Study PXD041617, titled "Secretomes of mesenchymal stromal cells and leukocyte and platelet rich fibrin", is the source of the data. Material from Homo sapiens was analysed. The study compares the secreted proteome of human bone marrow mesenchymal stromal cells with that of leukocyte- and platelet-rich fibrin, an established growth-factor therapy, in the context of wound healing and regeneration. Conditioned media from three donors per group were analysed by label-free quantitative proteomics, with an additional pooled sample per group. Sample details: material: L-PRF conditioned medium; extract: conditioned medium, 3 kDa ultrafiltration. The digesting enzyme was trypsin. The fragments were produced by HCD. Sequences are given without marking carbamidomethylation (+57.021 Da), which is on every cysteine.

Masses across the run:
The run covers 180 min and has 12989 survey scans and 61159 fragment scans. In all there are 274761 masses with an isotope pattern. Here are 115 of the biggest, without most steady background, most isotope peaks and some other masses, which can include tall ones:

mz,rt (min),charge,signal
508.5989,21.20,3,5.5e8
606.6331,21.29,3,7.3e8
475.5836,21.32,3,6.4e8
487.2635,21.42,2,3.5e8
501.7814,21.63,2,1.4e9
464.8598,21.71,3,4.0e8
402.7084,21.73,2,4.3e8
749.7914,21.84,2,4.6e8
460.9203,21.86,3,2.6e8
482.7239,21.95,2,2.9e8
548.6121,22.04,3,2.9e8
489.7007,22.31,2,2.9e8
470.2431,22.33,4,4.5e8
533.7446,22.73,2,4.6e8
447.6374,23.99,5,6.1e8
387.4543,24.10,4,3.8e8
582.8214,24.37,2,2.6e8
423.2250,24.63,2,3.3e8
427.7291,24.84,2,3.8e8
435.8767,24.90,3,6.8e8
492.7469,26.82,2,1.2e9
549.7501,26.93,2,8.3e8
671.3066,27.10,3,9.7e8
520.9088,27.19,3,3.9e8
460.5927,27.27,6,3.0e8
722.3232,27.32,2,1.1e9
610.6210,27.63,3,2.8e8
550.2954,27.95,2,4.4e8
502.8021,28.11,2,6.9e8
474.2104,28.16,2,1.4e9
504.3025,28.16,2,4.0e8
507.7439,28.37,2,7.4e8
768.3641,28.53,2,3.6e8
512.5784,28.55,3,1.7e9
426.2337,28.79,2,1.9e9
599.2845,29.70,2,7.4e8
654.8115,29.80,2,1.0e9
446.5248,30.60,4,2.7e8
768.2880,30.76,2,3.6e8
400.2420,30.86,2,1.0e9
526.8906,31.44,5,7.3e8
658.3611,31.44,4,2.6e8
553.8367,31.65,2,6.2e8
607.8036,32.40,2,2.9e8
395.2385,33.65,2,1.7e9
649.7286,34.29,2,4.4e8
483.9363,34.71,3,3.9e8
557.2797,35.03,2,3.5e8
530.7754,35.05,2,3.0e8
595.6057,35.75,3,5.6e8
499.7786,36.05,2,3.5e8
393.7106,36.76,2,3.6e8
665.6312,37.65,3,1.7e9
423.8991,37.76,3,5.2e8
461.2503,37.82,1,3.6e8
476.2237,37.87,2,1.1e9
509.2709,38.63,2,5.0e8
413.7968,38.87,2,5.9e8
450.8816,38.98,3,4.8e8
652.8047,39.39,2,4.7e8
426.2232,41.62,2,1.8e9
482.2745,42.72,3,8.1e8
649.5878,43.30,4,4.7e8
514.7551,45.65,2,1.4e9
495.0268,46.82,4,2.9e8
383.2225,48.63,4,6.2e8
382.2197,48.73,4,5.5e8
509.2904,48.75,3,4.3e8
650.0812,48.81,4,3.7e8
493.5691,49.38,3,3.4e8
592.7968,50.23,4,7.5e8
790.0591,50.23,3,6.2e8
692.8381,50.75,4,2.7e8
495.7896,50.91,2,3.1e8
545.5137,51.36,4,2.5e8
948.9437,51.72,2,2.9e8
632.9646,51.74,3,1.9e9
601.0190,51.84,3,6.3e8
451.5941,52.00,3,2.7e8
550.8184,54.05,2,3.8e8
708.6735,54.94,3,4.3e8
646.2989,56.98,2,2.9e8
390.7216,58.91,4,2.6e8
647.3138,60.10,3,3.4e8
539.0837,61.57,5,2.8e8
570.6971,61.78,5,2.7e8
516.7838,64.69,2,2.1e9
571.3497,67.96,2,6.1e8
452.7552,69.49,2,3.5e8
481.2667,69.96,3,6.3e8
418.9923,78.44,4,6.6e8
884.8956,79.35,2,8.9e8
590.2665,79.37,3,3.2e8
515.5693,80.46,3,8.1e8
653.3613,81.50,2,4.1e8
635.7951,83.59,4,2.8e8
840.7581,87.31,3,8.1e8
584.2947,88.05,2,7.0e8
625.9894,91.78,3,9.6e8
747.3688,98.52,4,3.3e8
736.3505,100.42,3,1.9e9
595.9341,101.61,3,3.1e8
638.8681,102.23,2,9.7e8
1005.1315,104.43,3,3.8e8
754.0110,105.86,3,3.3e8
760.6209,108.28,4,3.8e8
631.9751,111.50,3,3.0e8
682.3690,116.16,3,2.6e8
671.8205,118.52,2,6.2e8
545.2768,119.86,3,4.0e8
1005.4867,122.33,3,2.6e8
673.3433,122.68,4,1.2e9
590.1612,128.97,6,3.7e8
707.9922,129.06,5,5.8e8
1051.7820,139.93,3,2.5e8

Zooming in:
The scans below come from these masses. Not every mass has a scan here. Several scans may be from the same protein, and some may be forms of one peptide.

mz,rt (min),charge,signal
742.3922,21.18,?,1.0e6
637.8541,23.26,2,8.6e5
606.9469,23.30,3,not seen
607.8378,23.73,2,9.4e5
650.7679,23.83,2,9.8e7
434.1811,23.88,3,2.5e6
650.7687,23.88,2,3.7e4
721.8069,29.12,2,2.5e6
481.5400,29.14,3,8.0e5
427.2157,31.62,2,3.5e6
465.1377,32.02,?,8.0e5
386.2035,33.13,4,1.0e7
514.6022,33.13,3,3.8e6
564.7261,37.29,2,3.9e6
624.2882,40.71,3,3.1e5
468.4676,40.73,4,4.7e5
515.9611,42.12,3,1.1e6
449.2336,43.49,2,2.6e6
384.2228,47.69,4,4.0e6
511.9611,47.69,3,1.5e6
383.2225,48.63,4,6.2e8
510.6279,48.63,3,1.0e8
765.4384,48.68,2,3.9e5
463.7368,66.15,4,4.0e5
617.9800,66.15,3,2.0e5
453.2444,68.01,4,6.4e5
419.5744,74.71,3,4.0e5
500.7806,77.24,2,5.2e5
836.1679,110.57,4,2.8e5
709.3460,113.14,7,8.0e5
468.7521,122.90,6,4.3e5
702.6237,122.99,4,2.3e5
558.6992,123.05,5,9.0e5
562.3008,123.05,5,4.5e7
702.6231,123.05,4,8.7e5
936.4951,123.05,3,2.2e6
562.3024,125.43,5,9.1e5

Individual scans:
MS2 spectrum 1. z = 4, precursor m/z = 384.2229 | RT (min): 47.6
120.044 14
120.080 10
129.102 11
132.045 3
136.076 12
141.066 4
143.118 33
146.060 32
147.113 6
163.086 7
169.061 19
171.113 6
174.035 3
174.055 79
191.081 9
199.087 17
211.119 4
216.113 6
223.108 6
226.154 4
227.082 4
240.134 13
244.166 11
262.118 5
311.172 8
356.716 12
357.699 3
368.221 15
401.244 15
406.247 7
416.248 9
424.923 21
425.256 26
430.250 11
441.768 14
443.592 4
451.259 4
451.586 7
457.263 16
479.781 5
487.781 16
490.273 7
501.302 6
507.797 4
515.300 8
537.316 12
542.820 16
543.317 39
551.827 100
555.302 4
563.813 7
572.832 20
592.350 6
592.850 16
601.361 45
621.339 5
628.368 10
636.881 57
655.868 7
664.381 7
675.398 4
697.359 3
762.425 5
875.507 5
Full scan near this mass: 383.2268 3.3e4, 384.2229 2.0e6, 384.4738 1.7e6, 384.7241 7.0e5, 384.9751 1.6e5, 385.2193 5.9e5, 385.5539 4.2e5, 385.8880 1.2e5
Call: AW(kyn)AVARLSQRFPK
Estimated probability: 0.85
Peak assignments: 120.080 (immonium F) | 129.102 (y1-H2O) | 143.118 (int. AV-CO) | 147.113 (y1) | 171.113 (int. AV) | 226.154 (y2-H2O) | 244.166 (y2) | 262.118 (b2) | 368.221 (y9³⁺) | 401.244 (y10³⁺) | 424.923 (y11³⁺) | 425.256 (y11³⁺ iso1) | 507.797 (y8-NH3²⁺) | 542.820 (y9-H2O²⁺) | 543.317 (y9-NH3²⁺) | 551.827 (y9²⁺) | 563.813 (b10-NH3²⁺) | 592.850 (y10-NH3²⁺) | 601.361 (y10²⁺) | 628.368 (y11-NH3²⁺) | 636.881 (y11²⁺) | 675.398 (y5) | 762.425 (y6) | 875.507 (y7)

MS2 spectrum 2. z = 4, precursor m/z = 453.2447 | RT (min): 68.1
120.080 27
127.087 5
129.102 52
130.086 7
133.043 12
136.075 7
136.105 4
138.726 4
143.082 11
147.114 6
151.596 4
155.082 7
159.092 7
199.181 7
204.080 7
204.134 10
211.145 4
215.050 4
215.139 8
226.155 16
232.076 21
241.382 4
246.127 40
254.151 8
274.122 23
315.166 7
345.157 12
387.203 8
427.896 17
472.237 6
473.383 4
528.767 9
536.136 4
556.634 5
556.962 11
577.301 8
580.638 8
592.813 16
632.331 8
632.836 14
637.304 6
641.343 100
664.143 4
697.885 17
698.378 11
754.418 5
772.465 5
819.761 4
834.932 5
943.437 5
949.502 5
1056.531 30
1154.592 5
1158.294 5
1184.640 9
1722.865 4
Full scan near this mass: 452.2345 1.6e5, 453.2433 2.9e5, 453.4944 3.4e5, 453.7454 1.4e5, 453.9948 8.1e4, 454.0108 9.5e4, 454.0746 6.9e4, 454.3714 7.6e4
Call: AACLLPKLDELRDE(-h2o)GK
Estimated probability: 0.25
Alternative assignments: AACLLPKLD(-h2o)ELRDEGK (0.25); AACLLPKLDELRD(-h2o)EGK (0.25); AACLLPKLDE(-h2o)LRDEGK (0.15)
Same sequence; the site is what is uncertain.
Peak assignments, assuming the first: 129.102 (y1-H2O) | 130.086 (y1-NH3) | 133.043 (immonium C(cam)) | 143.082 (b2) | 147.114 (y1) | 204.080 (int. AC-CO) | 204.134 (y2) | 211.145 (int. LP) | 226.155 (int. PK) | 232.076 (int. AC) | 246.127 (int. CL-CO) | 274.122 (int. CL) | 315.166 (y3) | 345.157 (int. ACL) | 387.203 (int. CLL) | 427.896 (y11³⁺) | 472.237 (y8²⁺) | 528.767 (y9²⁺) | 556.634 (y14³⁺) | 592.813 (y10²⁺) | 632.331 (y11-H2O²⁺) | 632.836 (y11-NH3²⁺) | 641.343 (y11²⁺) | 697.885 (y12²⁺) | 754.418 (b7) | 943.437 (y8) | 1056.531 (y9) | 1184.640 (y10)

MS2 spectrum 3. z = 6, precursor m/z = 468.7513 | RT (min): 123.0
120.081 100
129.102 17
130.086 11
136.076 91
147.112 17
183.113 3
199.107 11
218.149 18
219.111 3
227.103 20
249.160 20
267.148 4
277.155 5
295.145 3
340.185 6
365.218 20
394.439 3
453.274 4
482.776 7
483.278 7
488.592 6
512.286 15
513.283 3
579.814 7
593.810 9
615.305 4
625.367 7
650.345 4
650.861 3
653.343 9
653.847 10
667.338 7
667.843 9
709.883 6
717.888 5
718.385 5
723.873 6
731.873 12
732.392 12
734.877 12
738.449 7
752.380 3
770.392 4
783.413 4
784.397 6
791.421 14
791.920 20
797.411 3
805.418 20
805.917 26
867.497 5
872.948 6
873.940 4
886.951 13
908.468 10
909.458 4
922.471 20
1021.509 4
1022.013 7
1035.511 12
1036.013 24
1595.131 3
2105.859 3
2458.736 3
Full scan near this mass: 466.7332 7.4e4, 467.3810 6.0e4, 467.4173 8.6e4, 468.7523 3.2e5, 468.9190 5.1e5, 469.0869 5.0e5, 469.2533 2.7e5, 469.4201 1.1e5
Call: YLYEIARRHPYFYAPELLFFAK
Estimated probability: 0.99
Peak assignments: 120.081 (immonium F) | 129.102 (y1-H2O) | 130.086 (y1-NH3) | 136.076 (immonium Y) | 147.112 (y1) | 183.113 (y3²⁺) | 199.107 (int. PE-CO) | 218.149 (y2) | 219.111 (int. FA) | 227.103 (int. PE) | 249.160 (a2) | 267.148 (int. FF-CO) | 277.155 (b2) | 295.145 (int. FF) | 340.185 (int. PEL) | 365.218 (y3) | 482.776 (y8²⁺) | 483.278 (y8²⁺ iso1) | 512.286 (y4) | 615.305 (b14³⁺) | 625.367 (y5) | 650.345 (b10²⁺) | 731.873 (b11²⁺) | 738.449 (y6) | 805.418 (b12²⁺) | 805.917 (b12²⁺ iso1) | 867.497 (y7) | 886.951 (b13²⁺) | 922.471 (b14²⁺) | 1035.511 (b16²⁺) | 1036.013 (b16²⁺ iso1)

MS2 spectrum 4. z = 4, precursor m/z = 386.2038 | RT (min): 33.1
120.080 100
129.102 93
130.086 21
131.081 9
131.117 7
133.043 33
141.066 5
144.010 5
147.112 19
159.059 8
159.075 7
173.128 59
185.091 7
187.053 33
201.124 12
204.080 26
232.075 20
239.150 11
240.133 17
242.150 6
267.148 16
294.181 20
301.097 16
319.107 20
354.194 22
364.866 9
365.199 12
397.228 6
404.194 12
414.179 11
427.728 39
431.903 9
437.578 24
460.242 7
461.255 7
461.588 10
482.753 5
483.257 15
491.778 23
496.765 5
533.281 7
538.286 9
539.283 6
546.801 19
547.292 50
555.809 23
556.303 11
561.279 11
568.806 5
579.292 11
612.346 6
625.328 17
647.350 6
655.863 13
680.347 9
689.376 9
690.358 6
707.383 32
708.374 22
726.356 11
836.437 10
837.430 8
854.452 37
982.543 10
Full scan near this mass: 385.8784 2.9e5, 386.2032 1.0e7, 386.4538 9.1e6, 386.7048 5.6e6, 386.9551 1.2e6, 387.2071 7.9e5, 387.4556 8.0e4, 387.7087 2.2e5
Call: CASLQKFGERAFK
Estimated probability: 0.99
Peak assignments: 120.080 (immonium F) | 129.102 (y1-H2O) | 130.086 (y1-NH3) | 131.081 (int. AS-CO) | 133.043 (a1) | 141.066 (int. AS-H2O) | 147.112 (y1) | 159.075 (int. AS) | 173.128 (int. SL-CO) | 201.124 (int. SL) | 204.080 (a2) | 232.075 (b2) | 242.150 (int. LQ) | 294.181 (y2) | 301.097 (b3-H2O) | 319.107 (b3) | 354.194 (y6²⁺) | 414.179 (b4-H2O) | 427.728 (y7²⁺) | 437.578 (y11³⁺) | 461.255 (y12³⁺) | 461.588 (y12³⁺ iso1) | 483.257 (y8-NH3²⁺) | 491.778 (y8²⁺) | 546.801 (y9-H2O²⁺) | 547.292 (y9-NH3²⁺) | 555.809 (y9²⁺) | 612.346 (y10²⁺) | 647.350 (y11-NH3²⁺) | 655.863 (y11²⁺) | 689.376 (y6-H2O) | 690.358 (y6-NH3) | 707.383 (y6) | 836.437 (y7-H2O) | 837.430 (y7-NH3) | 854.452 (y7) | 982.543 (y8)

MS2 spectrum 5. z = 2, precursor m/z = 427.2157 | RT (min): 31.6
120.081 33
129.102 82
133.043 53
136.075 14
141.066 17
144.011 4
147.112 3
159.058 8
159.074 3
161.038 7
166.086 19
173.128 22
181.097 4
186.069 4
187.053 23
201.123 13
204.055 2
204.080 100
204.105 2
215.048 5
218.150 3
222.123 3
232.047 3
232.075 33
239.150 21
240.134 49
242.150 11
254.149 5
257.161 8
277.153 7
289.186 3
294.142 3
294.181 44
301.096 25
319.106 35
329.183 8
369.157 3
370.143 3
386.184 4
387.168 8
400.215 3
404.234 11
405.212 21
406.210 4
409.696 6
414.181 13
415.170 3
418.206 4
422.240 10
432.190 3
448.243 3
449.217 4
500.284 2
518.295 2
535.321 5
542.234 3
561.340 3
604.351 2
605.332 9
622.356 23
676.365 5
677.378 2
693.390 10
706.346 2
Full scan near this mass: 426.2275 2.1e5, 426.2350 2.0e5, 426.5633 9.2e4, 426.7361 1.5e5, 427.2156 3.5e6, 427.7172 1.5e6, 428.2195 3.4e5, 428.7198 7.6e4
Call: CASLQKF
Estimated probability: 0.50
Alternative assignments: CASIQKF (0.50)
I/L variants: identical fragment masses.
Peak assignments, assuming the first: 120.081 (immonium F) | 133.043 (a1) | 166.086 (y1) | 173.128 (int. SL-CO) | 201.123 (int. SL) | 204.080 (a2) | 232.075 (b2) | 242.150 (int. LQ) | 257.161 (int. QK) | 277.153 (y2-NH3) | 294.181 (y2) | 301.096 (b3-H2O) | 319.106 (b3) | 329.183 (int. SLQ) | 400.215 (int. ASLQ) | 405.212 (y3-NH3) | 414.181 (b4-H2O) | 418.206 (precursor-H2O²⁺) | 422.240 (y3) | 432.190 (b4) | 518.295 (y4-NH3) | 535.321 (y4) | 542.234 (b5-H2O) | 604.351 (y5-H2O) | 605.332 (y5-NH3) | 622.356 (y5) | 676.365 (y6-NH3) | 693.390 (y6)

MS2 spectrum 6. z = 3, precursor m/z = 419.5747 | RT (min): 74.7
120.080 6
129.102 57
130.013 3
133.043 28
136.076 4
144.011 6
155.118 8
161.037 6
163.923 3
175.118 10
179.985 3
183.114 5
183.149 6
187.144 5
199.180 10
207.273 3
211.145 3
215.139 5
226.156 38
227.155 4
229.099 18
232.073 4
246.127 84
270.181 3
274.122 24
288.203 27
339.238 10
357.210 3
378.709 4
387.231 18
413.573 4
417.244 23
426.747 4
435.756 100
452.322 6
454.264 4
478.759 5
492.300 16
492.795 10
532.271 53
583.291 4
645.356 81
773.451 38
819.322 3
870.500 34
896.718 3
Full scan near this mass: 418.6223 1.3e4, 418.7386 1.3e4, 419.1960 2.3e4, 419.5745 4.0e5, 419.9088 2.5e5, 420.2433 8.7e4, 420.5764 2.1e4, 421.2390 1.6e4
Call: CLLPKLDELR
Estimated probability: 0.99
Peak assignments: 133.043 (a1) | 175.118 (y1) | 183.149 (int. LP-CO) | 211.145 (int. LP) | 226.156 (int. PK) | 246.127 (a2) | 274.122 (b2) | 288.203 (y2) | 339.238 (int. LPK) | 357.210 (int. KLD) | 387.231 (y6²⁺) | 413.573 (precursor-H2O³⁺) | 417.244 (y3) | 426.747 (y7-H2O²⁺) | 435.756 (y7²⁺) | 452.322 (int. LLPK) | 454.264 (int. PKLD) | 492.300 (y8²⁺) | 532.271 (y4) | 645.356 (y5) | 773.451 (y6) | 870.500 (y7)

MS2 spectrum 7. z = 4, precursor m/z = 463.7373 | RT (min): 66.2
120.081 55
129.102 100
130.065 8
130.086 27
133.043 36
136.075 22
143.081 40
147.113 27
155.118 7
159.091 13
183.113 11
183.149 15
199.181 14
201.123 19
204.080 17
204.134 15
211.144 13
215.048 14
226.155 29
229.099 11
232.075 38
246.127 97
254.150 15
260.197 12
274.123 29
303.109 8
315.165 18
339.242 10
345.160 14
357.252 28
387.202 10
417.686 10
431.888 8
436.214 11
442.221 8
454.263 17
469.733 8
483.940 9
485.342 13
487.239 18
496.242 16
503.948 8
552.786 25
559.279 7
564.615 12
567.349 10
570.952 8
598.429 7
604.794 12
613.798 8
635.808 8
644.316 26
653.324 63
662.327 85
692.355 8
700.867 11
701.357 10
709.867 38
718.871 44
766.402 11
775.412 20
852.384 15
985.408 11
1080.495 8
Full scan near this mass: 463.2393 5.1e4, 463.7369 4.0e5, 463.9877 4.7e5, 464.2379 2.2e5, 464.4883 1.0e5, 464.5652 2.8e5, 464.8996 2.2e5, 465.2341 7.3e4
Call: AACLLPKLDELRDEGK with an aluminium ion in place of three protons (+23.958 Da); the site is not settled
Estimated probability: 0.90
Peak assignments: 129.102 (y1-H2O) | 130.086 (y1-NH3) | 133.043 (immonium C(cam)) | 143.081 (b2) | 147.113 (y1) | 204.134 (y2) | 303.109 (b3) | 315.165 (y3-H2O) | 345.160 (int. ACL) | 604.794 (y10-H2O²⁺) | 613.798 (y10²⁺) | 653.324 (y11-H2O²⁺) | 662.327 (y11²⁺) | 709.867 (y12-H2O²⁺) | 718.871 (y12²⁺) | 766.402 (y13-H2O²⁺) | 775.412 (y13²⁺) | 985.408 (y8) | 1080.495 (y9-H2O)

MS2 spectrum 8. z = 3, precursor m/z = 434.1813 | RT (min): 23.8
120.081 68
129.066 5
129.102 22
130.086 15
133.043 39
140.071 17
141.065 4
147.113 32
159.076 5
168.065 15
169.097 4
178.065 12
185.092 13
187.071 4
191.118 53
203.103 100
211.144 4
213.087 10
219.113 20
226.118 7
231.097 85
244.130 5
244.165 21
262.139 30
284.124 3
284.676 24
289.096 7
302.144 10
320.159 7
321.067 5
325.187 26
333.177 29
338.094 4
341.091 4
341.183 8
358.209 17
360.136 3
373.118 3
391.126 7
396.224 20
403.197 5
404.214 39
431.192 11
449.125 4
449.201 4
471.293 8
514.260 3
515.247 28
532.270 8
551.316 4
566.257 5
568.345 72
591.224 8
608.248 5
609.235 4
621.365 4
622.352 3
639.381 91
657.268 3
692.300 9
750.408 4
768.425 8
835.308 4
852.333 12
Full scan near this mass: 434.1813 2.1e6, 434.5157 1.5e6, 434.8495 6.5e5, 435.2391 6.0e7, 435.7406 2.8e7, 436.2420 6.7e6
Call: AFTECCQAADK
Estimated probability: 0.99
Peak assignments: 120.081 (immonium F) | 129.102 (y1-H2O) | 130.086 (y1-NH3) | 133.043 (immonium C(cam)) | 147.113 (y1) | 191.118 (a2) | 219.113 (b2) | 244.130 (y2-H2O) | 262.139 (y2) | 302.144 (b3-H2O) | 320.159 (b3) | 333.177 (y3) | 360.136 (int. CQA) | 373.118 (int. TEC-H2O) | 391.126 (int. TEC) | 404.214 (y4) | 431.192 (b4-H2O) | 449.125 (int. CCQ) | 449.201 (b4) | 514.260 (y5-H2O) | 515.247 (y5-NH3) | 532.270 (y5) | 591.224 (b5-H2O) | 609.235 (b5) | 692.300 (y6) | 835.308 (y7-NH3) | 852.333 (y7)

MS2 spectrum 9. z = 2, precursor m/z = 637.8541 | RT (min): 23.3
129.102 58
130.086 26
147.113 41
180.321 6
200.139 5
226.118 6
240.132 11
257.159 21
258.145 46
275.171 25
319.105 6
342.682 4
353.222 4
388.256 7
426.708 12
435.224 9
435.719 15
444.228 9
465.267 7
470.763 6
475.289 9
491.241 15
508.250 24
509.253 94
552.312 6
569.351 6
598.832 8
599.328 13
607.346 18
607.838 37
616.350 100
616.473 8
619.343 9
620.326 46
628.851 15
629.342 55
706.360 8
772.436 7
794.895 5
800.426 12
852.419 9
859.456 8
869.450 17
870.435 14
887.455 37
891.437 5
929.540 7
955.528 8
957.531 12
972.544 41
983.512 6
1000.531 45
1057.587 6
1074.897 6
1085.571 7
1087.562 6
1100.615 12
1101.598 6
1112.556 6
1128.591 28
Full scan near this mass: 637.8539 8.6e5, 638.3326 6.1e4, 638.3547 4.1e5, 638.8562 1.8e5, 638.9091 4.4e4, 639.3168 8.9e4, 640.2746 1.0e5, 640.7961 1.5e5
Call: QRLK(carb)CASLQK
Estimated probability: 0.60
Alternative assignments: (carb)-QRLKCASLQK (0.30)
Same sequence; the site is what is uncertain.
Peak assignments, assuming the first: 129.102 (y1-H2O) | 130.086 (y1-NH3) | 147.113 (y1) | 257.159 (y2-H2O) | 258.145 (y2-NH3) | 275.171 (y2) | 319.105 (int. CAS) | 388.256 (y3) | 435.224 (b7-H2O²⁺) | 435.719 (b7-NH3²⁺) | 444.228 (b7²⁺) | 475.289 (y4) | 569.351 (b4) | 628.851 (precursor-H2O²⁺) | 629.342 (precursor-NH3²⁺) | 706.360 (y6) | 800.426 (b6) | 859.456 (a7) | 869.450 (b7-H2O) | 870.435 (b7-NH3) | 887.455 (b7) | 972.544 (a8) | 983.512 (b8-NH3) | 1000.531 (b8) | 1128.591 (b9)

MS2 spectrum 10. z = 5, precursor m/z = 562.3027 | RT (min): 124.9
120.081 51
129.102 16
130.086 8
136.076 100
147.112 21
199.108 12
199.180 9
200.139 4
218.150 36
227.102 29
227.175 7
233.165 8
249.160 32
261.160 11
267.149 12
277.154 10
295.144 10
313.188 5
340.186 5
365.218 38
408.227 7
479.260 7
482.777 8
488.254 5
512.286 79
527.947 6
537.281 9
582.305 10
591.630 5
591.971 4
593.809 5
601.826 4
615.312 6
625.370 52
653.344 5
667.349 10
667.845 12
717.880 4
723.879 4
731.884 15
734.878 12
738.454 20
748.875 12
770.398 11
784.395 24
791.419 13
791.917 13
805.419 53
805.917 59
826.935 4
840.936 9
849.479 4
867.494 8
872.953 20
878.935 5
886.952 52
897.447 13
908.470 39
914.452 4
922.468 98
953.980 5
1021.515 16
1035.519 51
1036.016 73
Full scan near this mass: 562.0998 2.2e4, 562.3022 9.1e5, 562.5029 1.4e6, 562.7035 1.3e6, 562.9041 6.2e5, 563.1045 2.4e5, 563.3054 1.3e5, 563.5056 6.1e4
Same neutral mass as scan 3, at another charge, but 2 min later. The peaks in common include that scan's y1, y2, y3, y4, y5, y6, y7 and y8²⁺.
Call: YLYEIARRHPYFYAPELLFFAK
Estimated probability: 0.99
Peak assignments: 120.081 (immonium F) | 129.102 (y1-H2O) | 130.086 (y1-NH3) | 136.076 (immonium Y) | 147.112 (y1) | 199.108 (int. PE-CO) | 199.180 (int. LL-CO) | 200.139 (y2-H2O) | 218.150 (y2) | 227.102 (int. PE) | 227.175 (int. LL) | 233.165 (int. LF-CO) | 249.160 (a2) | 261.160 (int. LF) | 267.149 (int. FF-CO) | 277.154 (b2) | 295.144 (int. FF) | 313.188 (y5²⁺) | 340.186 (int. PEL) | 365.218 (y3) | 408.227 (int. LFF) | 482.777 (y8²⁺) | 488.254 (b11³⁺) | 512.286 (y4) | 537.281 (b12³⁺) | 591.630 (b13³⁺) | 601.826 (b9²⁺) | 615.312 (b14³⁺) | 625.370 (y5) | 731.884 (b11²⁺) | 738.454 (y6) | 805.419 (b12²⁺) | 805.917 (b12²⁺ iso1) | 849.479 (y7-H2O) | 867.494 (y7) | 886.952 (b13²⁺) | 922.468 (b14²⁺) | 1035.519 (b16²⁺) | 1036.016 (b16²⁺ iso1)

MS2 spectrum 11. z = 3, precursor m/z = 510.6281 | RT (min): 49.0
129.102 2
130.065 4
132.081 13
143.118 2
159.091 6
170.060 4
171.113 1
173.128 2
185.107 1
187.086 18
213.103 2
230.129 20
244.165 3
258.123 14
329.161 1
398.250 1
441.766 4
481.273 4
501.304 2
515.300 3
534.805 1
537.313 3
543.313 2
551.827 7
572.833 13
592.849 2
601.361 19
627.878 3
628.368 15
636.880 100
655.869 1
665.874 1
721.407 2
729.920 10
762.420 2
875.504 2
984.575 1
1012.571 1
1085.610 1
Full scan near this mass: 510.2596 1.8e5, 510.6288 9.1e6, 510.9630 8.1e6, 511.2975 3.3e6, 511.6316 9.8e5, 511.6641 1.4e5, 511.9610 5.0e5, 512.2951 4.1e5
Compared with scan 1, this peptide measures about 4.00 Da lighter. The peaks in common include scan 1's y2, y6, y7, y9²⁺, y10²⁺ and y11²⁺. Shifted by that mass: scan 1's b2 to 258.123.
Call: AWAVARLSQRFPK
Estimated probability: 0.99
Peak assignments: 129.102 (y1-H2O) | 143.118 (int. AV-CO) | 159.091 (immonium W) | 171.113 (int. AV) | 230.129 (a2) | 244.165 (y2) | 258.123 (b2) | 329.161 (b3) | 398.250 (int. AVAR) | 543.313 (y9-NH3²⁺) | 551.827 (y9²⁺) | 592.849 (y10-NH3²⁺) | 601.361 (y10²⁺) | 627.878 (y11-H2O²⁺) | 628.368 (y11-NH3²⁺) | 636.880 (y11²⁺) | 721.407 (y12-NH3²⁺) | 729.920 (y12²⁺) | 762.420 (y6) | 875.504 (y7)

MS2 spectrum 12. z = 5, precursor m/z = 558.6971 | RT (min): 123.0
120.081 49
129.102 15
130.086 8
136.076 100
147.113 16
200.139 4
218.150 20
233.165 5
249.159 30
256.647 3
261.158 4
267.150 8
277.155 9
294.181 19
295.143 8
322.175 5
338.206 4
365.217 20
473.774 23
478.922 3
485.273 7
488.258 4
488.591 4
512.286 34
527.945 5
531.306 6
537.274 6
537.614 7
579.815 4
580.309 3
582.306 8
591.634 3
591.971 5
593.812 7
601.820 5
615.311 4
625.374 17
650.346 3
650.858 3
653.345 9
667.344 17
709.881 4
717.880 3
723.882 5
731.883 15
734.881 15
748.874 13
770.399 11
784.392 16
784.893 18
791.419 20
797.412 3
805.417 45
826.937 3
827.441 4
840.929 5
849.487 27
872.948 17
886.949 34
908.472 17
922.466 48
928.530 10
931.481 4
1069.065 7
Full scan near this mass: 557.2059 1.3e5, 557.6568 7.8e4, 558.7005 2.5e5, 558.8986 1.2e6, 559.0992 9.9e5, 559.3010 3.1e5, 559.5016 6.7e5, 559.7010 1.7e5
Compared with scan 3, this peptide measures about 18.02 Da lighter. Recurring here: scan 3's b13²⁺, b14²⁺, b14³⁺, y1, y2, y3, y4 and y5. Shifted by that mass, divided by the ion's charge: scan 3's y7 to 849.487, y8²⁺ to 473.774.
Call: YLYEIARRHPYFYAPE(-h2o)LLFFAK
Estimated probability: 0.85
Peak assignments: 120.081 (immonium F) | 129.102 (y1-H2O) | 130.086 (y1-NH3) | 136.076 (immonium Y) | 147.113 (y1) | 200.139 (y2-H2O) | 218.150 (y2) | 233.165 (int. LF-CO) | 249.159 (a2) | 256.647 (y4²⁺) | 261.158 (int. LF) | 267.150 (int. FF-CO) | 277.155 (b2) | 295.143 (int. FF) | 322.175 (int. PE(-h2o)L) | 338.206 (int. E(-h2o)LL) | 365.217 (y3) | 473.774 (y8²⁺) | 485.273 (int. E(-h2o)LLF) | 488.258 (b11³⁺) | 488.591 (b11³⁺ iso1) | 512.286 (y4) | 582.306 (y10-NH3²⁺) | 591.634 (b13³⁺) | 591.971 (b13³⁺ iso1) | 601.820 (b9²⁺) | 615.311 (b14³⁺) | 625.374 (y5) | 650.346 (b10²⁺) | 731.883 (b11²⁺) | 805.417 (b12²⁺) | 849.487 (y7) | 886.949 (b13²⁺) | 922.466 (b14²⁺) | 928.530 (y8-H2O)

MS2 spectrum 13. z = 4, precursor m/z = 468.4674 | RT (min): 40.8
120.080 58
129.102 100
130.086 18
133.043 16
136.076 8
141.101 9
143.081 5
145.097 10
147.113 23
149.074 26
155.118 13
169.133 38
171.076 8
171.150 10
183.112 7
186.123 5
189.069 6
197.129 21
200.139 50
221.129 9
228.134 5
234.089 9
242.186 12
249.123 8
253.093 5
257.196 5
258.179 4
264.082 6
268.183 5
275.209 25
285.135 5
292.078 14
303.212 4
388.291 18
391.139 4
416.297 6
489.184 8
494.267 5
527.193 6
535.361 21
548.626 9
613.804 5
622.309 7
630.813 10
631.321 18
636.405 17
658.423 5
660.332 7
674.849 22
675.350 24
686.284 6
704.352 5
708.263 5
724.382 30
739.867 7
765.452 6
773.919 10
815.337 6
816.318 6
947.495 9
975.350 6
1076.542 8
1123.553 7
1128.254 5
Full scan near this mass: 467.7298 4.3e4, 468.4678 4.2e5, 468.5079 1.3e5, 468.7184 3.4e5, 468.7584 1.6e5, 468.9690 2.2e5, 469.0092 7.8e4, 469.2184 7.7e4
Call: MCTAFHDNEETFLKK
Estimated probability: 0.99
Peak assignments: 120.080 (immonium F) | 129.102 (y1-H2O) | 130.086 (y1-NH3) | 133.043 (immonium C(cam)) | 147.113 (y1) | 257.196 (y2-H2O) | 258.179 (y2-NH3) | 264.082 (a2) | 268.183 (y4²⁺) | 275.209 (y2) | 292.078 (b2) | 388.291 (y3) | 489.184 (b8²⁺) | 535.361 (y4) | 622.309 (y10-NH3²⁺) | 630.813 (y10²⁺) | 636.405 (y5) | 704.352 (y11²⁺) | 739.867 (y12²⁺) | 765.452 (y6) | 1123.553 (y9)

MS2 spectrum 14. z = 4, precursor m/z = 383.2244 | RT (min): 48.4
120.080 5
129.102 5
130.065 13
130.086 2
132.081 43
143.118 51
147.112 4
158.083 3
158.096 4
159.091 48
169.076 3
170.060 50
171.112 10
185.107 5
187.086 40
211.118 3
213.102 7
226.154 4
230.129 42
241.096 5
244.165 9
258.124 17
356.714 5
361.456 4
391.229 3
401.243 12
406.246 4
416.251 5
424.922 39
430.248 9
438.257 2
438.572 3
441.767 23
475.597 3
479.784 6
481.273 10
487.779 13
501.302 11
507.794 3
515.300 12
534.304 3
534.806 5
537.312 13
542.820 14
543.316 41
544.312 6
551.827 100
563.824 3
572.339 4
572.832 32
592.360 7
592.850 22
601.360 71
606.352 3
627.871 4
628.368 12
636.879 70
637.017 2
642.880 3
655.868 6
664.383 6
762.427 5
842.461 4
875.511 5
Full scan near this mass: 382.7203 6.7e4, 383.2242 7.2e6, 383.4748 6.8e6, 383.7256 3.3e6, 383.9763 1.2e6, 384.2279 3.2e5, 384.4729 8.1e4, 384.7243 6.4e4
Same neutral mass as scan 11, in a different charge state. Shared peaks include that scan's b2, y2, y6, y7, y9²⁺, y10²⁺ and y11²⁺.
Call: AWAVARLSQRFPK
Estimated probability: 0.98
Peak assignments: 120.080 (immonium F) | 129.102 (y1-H2O) | 130.086 (y1-NH3) | 143.118 (int. AV-CO) | 147.112 (y1) | 159.091 (immonium W) | 171.112 (int. AV) | 226.154 (y2-H2O) | 230.129 (a2) | 244.165 (y2) | 258.124 (b2) | 391.229 (y3) | 401.243 (y10³⁺) | 424.922 (y11³⁺) | 438.257 (y7²⁺) | 507.794 (y8-NH3²⁺) | 542.820 (y9-H2O²⁺) | 543.316 (y9-NH3²⁺) | 551.827 (y9²⁺) | 592.360 (y10-H2O²⁺) | 592.850 (y10-NH3²⁺) | 601.360 (y10²⁺) | 627.871 (y11-H2O²⁺) | 628.368 (y11-NH3²⁺) | 636.879 (y11²⁺) | 762.427 (y6) | 875.511 (y7)

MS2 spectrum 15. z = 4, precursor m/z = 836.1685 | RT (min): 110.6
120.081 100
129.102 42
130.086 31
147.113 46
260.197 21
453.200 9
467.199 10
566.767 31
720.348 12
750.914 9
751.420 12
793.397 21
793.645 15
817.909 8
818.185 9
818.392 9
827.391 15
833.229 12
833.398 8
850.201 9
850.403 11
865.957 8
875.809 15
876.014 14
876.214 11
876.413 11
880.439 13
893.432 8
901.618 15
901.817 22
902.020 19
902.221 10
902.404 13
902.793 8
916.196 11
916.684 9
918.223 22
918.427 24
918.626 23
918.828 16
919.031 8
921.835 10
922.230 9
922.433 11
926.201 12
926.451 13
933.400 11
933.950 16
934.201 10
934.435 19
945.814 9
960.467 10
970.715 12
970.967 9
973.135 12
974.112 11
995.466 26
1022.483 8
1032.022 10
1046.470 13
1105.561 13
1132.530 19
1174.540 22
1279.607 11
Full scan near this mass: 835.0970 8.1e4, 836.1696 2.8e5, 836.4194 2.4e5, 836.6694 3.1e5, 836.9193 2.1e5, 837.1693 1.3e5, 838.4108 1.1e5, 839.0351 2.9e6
Call: NPNLPRLVRPEVDVMCTAFHDNEETFLK
Estimated probability: 0.90
Peak assignments: 120.081 (immonium F) | 129.102 (y1-H2O) | 130.086 (y1-NH3) | 147.113 (y1) | 260.197 (y2) | 566.767 (y9²⁺) | 750.914 (b13²⁺) | 751.420 (b13²⁺ iso1) | 880.439 (y7) | 995.466 (y8) | 1032.022 (b18²⁺) | 1105.561 (b19²⁺) | 1132.530 (y9)

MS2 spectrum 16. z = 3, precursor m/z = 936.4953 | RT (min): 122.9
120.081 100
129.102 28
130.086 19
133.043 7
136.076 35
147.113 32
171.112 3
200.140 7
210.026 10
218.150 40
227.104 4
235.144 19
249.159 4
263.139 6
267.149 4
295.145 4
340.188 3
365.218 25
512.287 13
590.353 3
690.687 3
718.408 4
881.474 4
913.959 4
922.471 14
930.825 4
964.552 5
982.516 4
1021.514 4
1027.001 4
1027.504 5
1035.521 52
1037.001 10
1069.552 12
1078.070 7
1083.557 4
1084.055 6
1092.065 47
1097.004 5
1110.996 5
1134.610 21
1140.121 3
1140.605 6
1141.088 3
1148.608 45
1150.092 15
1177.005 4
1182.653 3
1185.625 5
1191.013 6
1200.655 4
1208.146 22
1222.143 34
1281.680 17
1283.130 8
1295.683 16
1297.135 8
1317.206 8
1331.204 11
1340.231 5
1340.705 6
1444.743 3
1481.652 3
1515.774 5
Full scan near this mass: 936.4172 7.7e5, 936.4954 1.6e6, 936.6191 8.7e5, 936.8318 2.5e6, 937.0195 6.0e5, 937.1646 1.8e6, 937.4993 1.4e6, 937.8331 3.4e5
Same neutral mass as scan 3, at another charge and at about the same time. Shared peaks include that scan's b14²⁺, b16²⁺, y1, y2, y3 and y4.
Call: YLYEIARRHPYFYAPELLFFAK
Estimated probability: 0.90
Peak assignments: 120.081 (immonium F) | 129.102 (y1-H2O) | 130.086 (y1-NH3) | 136.076 (immonium Y) | 147.113 (y1) | 200.140 (y2-H2O) | 218.150 (y2) | 227.104 (int. PE) | 249.159 (a2) | 267.149 (int. FF-CO) | 295.145 (int. FF) | 340.188 (int. PEL) | 365.218 (y3) | 512.287 (y4) | 913.959 (b14-NH3²⁺) | 922.471 (b14²⁺) | 930.825 (precursor-NH3³⁺) | 964.552 (y8) | 1027.001 (b16-NH3²⁺) | 1027.504 (b16-NH3²⁺ iso1) | 1035.521 (b16²⁺) | 1083.557 (b17-NH3²⁺) | 1084.055 (b17-NH3²⁺ iso1) | 1092.065 (b17²⁺) | 1148.608 (b18²⁺) | 1185.625 (b9-NH3) | 1222.143 (b19²⁺) | 1281.680 (b10-H2O) | 1295.683 (b20²⁺) | 1331.204 (b21²⁺) | 1444.743 (b11-H2O)

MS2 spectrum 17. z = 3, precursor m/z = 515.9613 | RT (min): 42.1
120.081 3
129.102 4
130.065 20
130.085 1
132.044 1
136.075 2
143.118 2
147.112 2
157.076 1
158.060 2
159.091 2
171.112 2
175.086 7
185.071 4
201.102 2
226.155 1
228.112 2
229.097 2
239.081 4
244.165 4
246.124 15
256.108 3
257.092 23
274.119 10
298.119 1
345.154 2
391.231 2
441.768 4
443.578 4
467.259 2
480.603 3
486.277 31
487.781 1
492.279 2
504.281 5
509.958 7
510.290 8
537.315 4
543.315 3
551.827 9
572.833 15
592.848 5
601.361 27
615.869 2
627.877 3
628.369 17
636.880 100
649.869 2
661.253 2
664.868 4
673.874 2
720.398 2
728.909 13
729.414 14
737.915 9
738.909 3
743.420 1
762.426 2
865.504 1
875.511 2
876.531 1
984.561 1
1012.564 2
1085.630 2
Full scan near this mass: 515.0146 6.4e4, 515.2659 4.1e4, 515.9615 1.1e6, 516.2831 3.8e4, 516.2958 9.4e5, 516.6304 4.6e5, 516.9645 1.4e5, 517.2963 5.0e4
Against scan 14, this peptide measures about 15.99 Da heavier. Shared peaks include that scan's y1, y2, y3, y6, y7, y9²⁺, y10²⁺ and y11²⁺. Shifted by that mass: that scan's b2 to 274.119.
Call: AW(ox)AVARLSQRFPK
Estimated probability: 0.90
Peak assignments: 120.081 (immonium F) | 129.102 (y1-H2O) | 130.085 (y1-NH3) | 143.118 (int. AV-CO) | 147.112 (y1) | 159.091 (immonium W) | 171.112 (int. AV) | 226.155 (y2-H2O) | 244.165 (y2) | 246.124 (a2) | 256.108 (b2-H2O) | 274.119 (b2) | 345.154 (b3) | 391.231 (y3) | 492.279 (y12³⁺) | 509.958 (precursor-H2O³⁺) | 510.290 (precursor-H2O³⁺ iso1) | 543.315 (y9-NH3²⁺) | 551.827 (y9²⁺) | 592.848 (y10-NH3²⁺) | 601.361 (y10²⁺) | 627.877 (y11-H2O²⁺) | 628.369 (y11-NH3²⁺) | 636.880 (y11²⁺) | 728.909 (y12-H2O²⁺) | 729.414 (y12-H2O²⁺ iso1) | 737.915 (y12²⁺) | 762.426 (y6) | 875.511 (y7) | 1085.630 (y9-NH3)

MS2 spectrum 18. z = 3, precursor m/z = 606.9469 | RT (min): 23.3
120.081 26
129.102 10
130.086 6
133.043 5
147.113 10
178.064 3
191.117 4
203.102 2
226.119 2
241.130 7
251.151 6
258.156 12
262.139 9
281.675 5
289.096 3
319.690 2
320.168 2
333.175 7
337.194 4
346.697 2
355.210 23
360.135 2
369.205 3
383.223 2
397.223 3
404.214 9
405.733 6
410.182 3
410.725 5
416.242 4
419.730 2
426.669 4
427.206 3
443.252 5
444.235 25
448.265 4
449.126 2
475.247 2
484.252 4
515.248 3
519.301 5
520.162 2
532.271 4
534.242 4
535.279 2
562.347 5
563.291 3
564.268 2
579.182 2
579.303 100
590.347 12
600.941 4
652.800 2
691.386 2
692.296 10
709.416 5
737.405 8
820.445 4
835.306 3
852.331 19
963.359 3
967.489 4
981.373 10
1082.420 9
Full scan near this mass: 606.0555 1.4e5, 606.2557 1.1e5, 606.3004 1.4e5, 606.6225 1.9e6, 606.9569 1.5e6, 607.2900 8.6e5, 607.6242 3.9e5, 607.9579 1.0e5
Against scan 8, the neutral mass is about 518.30 Da heavier. Shared peaks include that scan's y1, y2, y3, y4, y5, y6 and y7. Shifted by that mass: that scan's b2 to 737.405 (b6 here), b4 to 967.489 (b8 here).
Call: RYKAAFTECCQAADK
Estimated probability: 0.99
Peak assignments: 120.081 (immonium F) | 129.102 (y1-H2O) | 130.086 (y1-NH3) | 133.043 (immonium C(cam)) | 147.113 (y1) | 251.151 (b4-H2O²⁺) | 262.139 (y2) | 289.096 (int. CQ) | 320.168 (b2) | 333.175 (y3) | 360.135 (int. CQA) | 369.205 (b6²⁺) | 404.214 (y4) | 410.725 (b7-H2O²⁺) | 419.730 (b7²⁺) | 426.669 (y7²⁺) | 448.265 (b3) | 449.126 (int. CCQ) | 475.247 (b8-H2O²⁺) | 484.252 (b8²⁺) | 515.248 (y5-NH3) | 519.301 (b4) | 520.162 (int. CCQA) | 532.271 (y5) | 562.347 (a5) | 564.268 (b9²⁺) | 590.347 (b5) | 600.941 (precursor-H2O³⁺) | 692.296 (y6) | 709.416 (a6) | 737.405 (b6) | 820.445 (b7-H2O) | 835.306 (y7-NH3) | 852.331 (y7) | 963.359 (y8-H2O) | 967.489 (b8) | 981.373 (y8) | 1082.420 (y9)

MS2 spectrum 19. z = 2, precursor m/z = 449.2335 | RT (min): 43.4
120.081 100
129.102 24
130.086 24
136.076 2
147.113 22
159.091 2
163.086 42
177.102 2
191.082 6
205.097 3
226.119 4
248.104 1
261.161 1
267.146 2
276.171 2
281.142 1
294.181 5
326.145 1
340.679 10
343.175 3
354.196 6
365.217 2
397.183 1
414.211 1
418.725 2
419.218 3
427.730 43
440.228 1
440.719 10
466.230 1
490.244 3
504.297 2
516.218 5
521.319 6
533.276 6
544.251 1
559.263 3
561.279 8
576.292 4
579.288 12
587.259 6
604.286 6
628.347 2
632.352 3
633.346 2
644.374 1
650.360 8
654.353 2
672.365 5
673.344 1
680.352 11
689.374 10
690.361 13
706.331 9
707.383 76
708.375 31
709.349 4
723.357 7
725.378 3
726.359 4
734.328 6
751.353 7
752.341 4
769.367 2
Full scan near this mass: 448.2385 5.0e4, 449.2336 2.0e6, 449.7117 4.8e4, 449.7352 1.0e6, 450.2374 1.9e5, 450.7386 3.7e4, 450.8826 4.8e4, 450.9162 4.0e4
Relative to scan 4, the neutral mass is about 644.33 Da lighter. Recurring here: that scan's y1, y2, y6 and y6²⁺.
Call: (carb)-FGERAFK
Estimated probability: 0.90
Peak assignments: 120.081 (immonium F) | 129.102 (y1-H2O) | 130.086 (y1-NH3) | 147.113 (y1) | 163.086 (a1) | 191.082 (b1) | 248.104 (b2) | 261.161 (y4²⁺) | 276.171 (y2-H2O) | 294.181 (y2) | 343.175 (int. GER) | 354.196 (y6²⁺) | 365.217 (y3) | 414.211 (int. GERA) | 440.228 (precursor-H2O²⁺) | 440.719 (precursor-NH3²⁺) | 504.297 (y4-NH3) | 516.218 (b4-NH3) | 521.319 (y4) | 576.292 (a5) | 587.259 (b5-NH3) | 604.286 (b5) | 632.352 (y5-H2O) | 650.360 (y5) | 689.374 (y6-H2O) | 690.361 (y6-NH3) | 707.383 (y6) | 723.357 (a6) | 734.328 (b6-NH3) | 751.353 (b6)

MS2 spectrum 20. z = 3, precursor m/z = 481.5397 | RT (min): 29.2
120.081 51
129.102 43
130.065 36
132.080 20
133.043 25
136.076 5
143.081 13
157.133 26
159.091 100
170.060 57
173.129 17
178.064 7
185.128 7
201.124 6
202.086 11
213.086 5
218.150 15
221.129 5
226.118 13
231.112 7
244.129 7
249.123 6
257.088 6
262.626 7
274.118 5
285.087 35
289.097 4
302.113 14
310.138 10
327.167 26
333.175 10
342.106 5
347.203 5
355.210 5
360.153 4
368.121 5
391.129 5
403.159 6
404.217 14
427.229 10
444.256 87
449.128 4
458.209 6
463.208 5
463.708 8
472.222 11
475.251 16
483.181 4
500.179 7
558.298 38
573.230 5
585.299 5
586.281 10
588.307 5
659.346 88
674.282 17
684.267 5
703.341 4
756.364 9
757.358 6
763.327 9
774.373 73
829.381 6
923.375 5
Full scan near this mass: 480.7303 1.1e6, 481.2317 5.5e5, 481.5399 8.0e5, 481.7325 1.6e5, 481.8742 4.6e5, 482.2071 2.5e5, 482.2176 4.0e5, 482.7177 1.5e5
Call: AAFTECCQAADKA
Estimated probability: 0.85
Peak assignments: 120.081 (immonium F) | 133.043 (immonium C(cam)) | 143.081 (b2) | 201.124 (y2-NH3) | 218.150 (y2) | 333.175 (y3) | 404.217 (y4) | 475.251 (y5) | 585.299 (y6-H2O) | 586.281 (y6-NH3) | 763.327 (y7) | 923.375 (y8)

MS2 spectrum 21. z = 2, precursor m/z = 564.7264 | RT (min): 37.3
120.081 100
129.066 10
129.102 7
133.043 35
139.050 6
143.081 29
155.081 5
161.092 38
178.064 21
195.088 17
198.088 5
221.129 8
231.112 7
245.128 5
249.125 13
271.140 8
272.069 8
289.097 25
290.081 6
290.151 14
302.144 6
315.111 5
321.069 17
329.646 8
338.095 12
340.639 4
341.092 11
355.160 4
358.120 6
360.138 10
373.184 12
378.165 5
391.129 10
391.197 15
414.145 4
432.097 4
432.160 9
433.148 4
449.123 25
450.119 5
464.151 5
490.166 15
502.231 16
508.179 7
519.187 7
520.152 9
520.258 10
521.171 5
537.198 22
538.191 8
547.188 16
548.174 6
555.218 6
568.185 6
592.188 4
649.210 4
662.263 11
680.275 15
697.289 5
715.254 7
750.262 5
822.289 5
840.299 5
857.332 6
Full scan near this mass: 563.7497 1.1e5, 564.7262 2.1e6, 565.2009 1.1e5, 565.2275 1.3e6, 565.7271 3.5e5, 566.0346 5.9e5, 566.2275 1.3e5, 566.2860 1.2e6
Call: AAFTECCQAA
Estimated probability: 0.99
Peak assignments: 120.081 (immonium F) | 133.043 (immonium C(cam)) | 143.081 (b2) | 161.092 (y2) | 271.140 (y3-H2O) | 290.151 (b3) | 373.184 (b4-H2O) | 378.165 (int. FTE) | 391.129 (int. TEC) | 391.197 (b4) | 502.231 (b5-H2O) | 592.188 (y5-NH3) | 662.263 (b6-H2O) | 680.275 (b6) | 822.289 (b7-H2O) | 840.299 (b7)

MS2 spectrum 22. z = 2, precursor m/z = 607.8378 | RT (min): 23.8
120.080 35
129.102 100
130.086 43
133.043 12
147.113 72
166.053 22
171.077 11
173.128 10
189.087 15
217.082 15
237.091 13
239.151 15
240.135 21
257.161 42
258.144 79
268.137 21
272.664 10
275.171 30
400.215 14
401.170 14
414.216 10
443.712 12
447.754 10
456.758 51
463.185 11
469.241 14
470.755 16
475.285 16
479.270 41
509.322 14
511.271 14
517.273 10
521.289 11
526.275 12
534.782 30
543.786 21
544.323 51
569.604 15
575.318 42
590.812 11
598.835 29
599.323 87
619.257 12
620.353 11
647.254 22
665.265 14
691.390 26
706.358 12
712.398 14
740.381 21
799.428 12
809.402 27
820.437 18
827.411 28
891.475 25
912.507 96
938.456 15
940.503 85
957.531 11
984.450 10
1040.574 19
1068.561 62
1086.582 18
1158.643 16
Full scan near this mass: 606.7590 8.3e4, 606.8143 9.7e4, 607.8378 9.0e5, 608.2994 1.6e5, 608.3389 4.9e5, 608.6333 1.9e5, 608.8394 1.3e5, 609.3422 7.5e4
Call: (pyro)-QRLKCASLQK
Estimated probability: 0.99
Peak assignments: 129.102 (y1-H2O) | 130.086 (y1-NH3) | 133.043 (immonium C(cam)) | 147.113 (y1) | 257.161 (y2-H2O) | 258.144 (y2-NH3) | 268.137 (b2) | 275.171 (y2) | 414.216 (b7²⁺) | 470.755 (b8²⁺) | 475.285 (y4) | 509.322 (b4) | 526.275 (b9-NH3²⁺) | 534.782 (b9²⁺) | 598.835 (precursor-H2O²⁺) | 599.323 (precursor-NH3²⁺) | 706.358 (y6) | 740.381 (b6) | 799.428 (a7) | 809.402 (b7-H2O) | 827.411 (b7) | 912.507 (a8) | 940.503 (b8) | 1068.561 (b9)

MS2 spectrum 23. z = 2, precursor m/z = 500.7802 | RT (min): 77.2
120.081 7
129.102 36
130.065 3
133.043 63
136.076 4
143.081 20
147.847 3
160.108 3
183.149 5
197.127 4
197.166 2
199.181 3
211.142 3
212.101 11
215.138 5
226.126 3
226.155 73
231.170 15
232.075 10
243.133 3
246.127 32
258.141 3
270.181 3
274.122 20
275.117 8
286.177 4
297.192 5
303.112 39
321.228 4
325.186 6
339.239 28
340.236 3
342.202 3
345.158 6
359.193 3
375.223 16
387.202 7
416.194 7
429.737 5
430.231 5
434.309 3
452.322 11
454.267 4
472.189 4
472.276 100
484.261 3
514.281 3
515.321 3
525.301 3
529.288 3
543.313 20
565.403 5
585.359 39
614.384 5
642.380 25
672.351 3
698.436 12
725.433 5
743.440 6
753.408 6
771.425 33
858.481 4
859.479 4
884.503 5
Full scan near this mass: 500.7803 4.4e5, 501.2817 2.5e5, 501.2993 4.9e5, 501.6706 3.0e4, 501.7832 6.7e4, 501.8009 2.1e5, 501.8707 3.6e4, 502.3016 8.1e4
Call: AACLLPKLD
Estimated probability: 0.98
Peak assignments: 133.043 (immonium C(cam)) | 143.081 (b2) | 275.117 (a3) | 303.112 (b3) | 339.239 (int. LPK) | 345.158 (int. ACL) | 375.223 (y3) | 416.194 (b4) | 429.737 (y7²⁺) | 452.322 (int. LLPK) | 454.267 (y4-H2O) | 472.276 (y4) | 484.261 (int. CLLP) | 529.288 (b5) | 585.359 (y5) | 698.436 (y6) | 858.481 (y7)

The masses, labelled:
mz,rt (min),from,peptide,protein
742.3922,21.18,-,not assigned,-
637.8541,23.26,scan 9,QRLK(carb)CASLQK (site uncertain),ALB
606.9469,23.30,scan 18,RYKAAFTECCQAADK,ALB
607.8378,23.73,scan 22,(pyro)-QRLKCASLQK,ALB
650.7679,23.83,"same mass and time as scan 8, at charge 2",AFTECCQAADK,ALB
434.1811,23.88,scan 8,AFTECCQAADK,ALB
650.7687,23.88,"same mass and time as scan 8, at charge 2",AFTECCQAADK,ALB
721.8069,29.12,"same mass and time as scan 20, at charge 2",AAFTECCQAADKA,ALB
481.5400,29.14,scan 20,AAFTECCQAADKA,ALB
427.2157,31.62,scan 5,CASLQKF (I or L uncertain),ALB
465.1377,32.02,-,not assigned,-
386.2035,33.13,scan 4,CASLQKFGERAFK,ALB
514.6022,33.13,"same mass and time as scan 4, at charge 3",CASLQKFGERAFK,ALB
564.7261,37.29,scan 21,AAFTECCQAA,ALB
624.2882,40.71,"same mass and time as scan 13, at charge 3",MCTAFHDNEETFLKK,ALB
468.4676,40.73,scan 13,MCTAFHDNEETFLKK,ALB
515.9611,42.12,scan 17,AW(ox)AVARLSQRFPK,ALB
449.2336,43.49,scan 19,(carb)-FGERAFK,ALB
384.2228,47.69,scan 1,AW(kyn)AVARLSQRFPK,ALB
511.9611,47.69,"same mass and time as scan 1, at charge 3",AW(kyn)AVARLSQRFPK,ALB
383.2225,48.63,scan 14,AWAVARLSQRFPK,ALB
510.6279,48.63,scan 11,AWAVARLSQRFPK,ALB
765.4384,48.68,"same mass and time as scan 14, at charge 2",AWAVARLSQRFPK,ALB
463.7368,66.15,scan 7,AACLLPKLDELRDEGK with an aluminium ion in place of three protons (+23.958 Da); the site is not settled,ALB
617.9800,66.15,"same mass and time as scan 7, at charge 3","AACLLPKLDELRDEGK and an aluminium ion in place of three protons (+23.958 Da), position not fixed by the fragments",ALB
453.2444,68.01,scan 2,AACLLPKLDELRDE(-h2o)GK (site uncertain),ALB
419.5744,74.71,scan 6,CLLPKLDELR,ALB
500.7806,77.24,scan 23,AACLLPKLD,ALB
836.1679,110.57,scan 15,NPNLPRLVRPEVDVMCTAFHDNEETFLK,ALB
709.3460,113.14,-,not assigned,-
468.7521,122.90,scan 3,YLYEIARRHPYFYAPELLFFAK,ALB
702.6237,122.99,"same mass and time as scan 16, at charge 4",YLYEIARRHPYFYAPELLFFAK,ALB
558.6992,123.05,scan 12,YLYEIARRHPYFYAPE(-h2o)LLFFAK,ALB
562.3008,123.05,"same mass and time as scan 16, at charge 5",YLYEIARRHPYFYAPELLFFAK,ALB
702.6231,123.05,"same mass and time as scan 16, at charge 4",YLYEIARRHPYFYAPELLFFAK,ALB
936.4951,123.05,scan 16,YLYEIARRHPYFYAPELLFFAK,ALB
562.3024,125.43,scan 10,YLYEIARRHPYFYAPELLFFAK,ALB

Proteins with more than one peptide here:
- Scans 1, 2, 3, 4, 5, 6, 7, 8, 9, 10, 11, 12, 13, 14, 15, 16, 17, 18, 19, 20, 21, 22 and 23: 15 peptides of Albumin (ALB, P02768). These scans cover residues 133-214 and 220-249 of its 609 residues.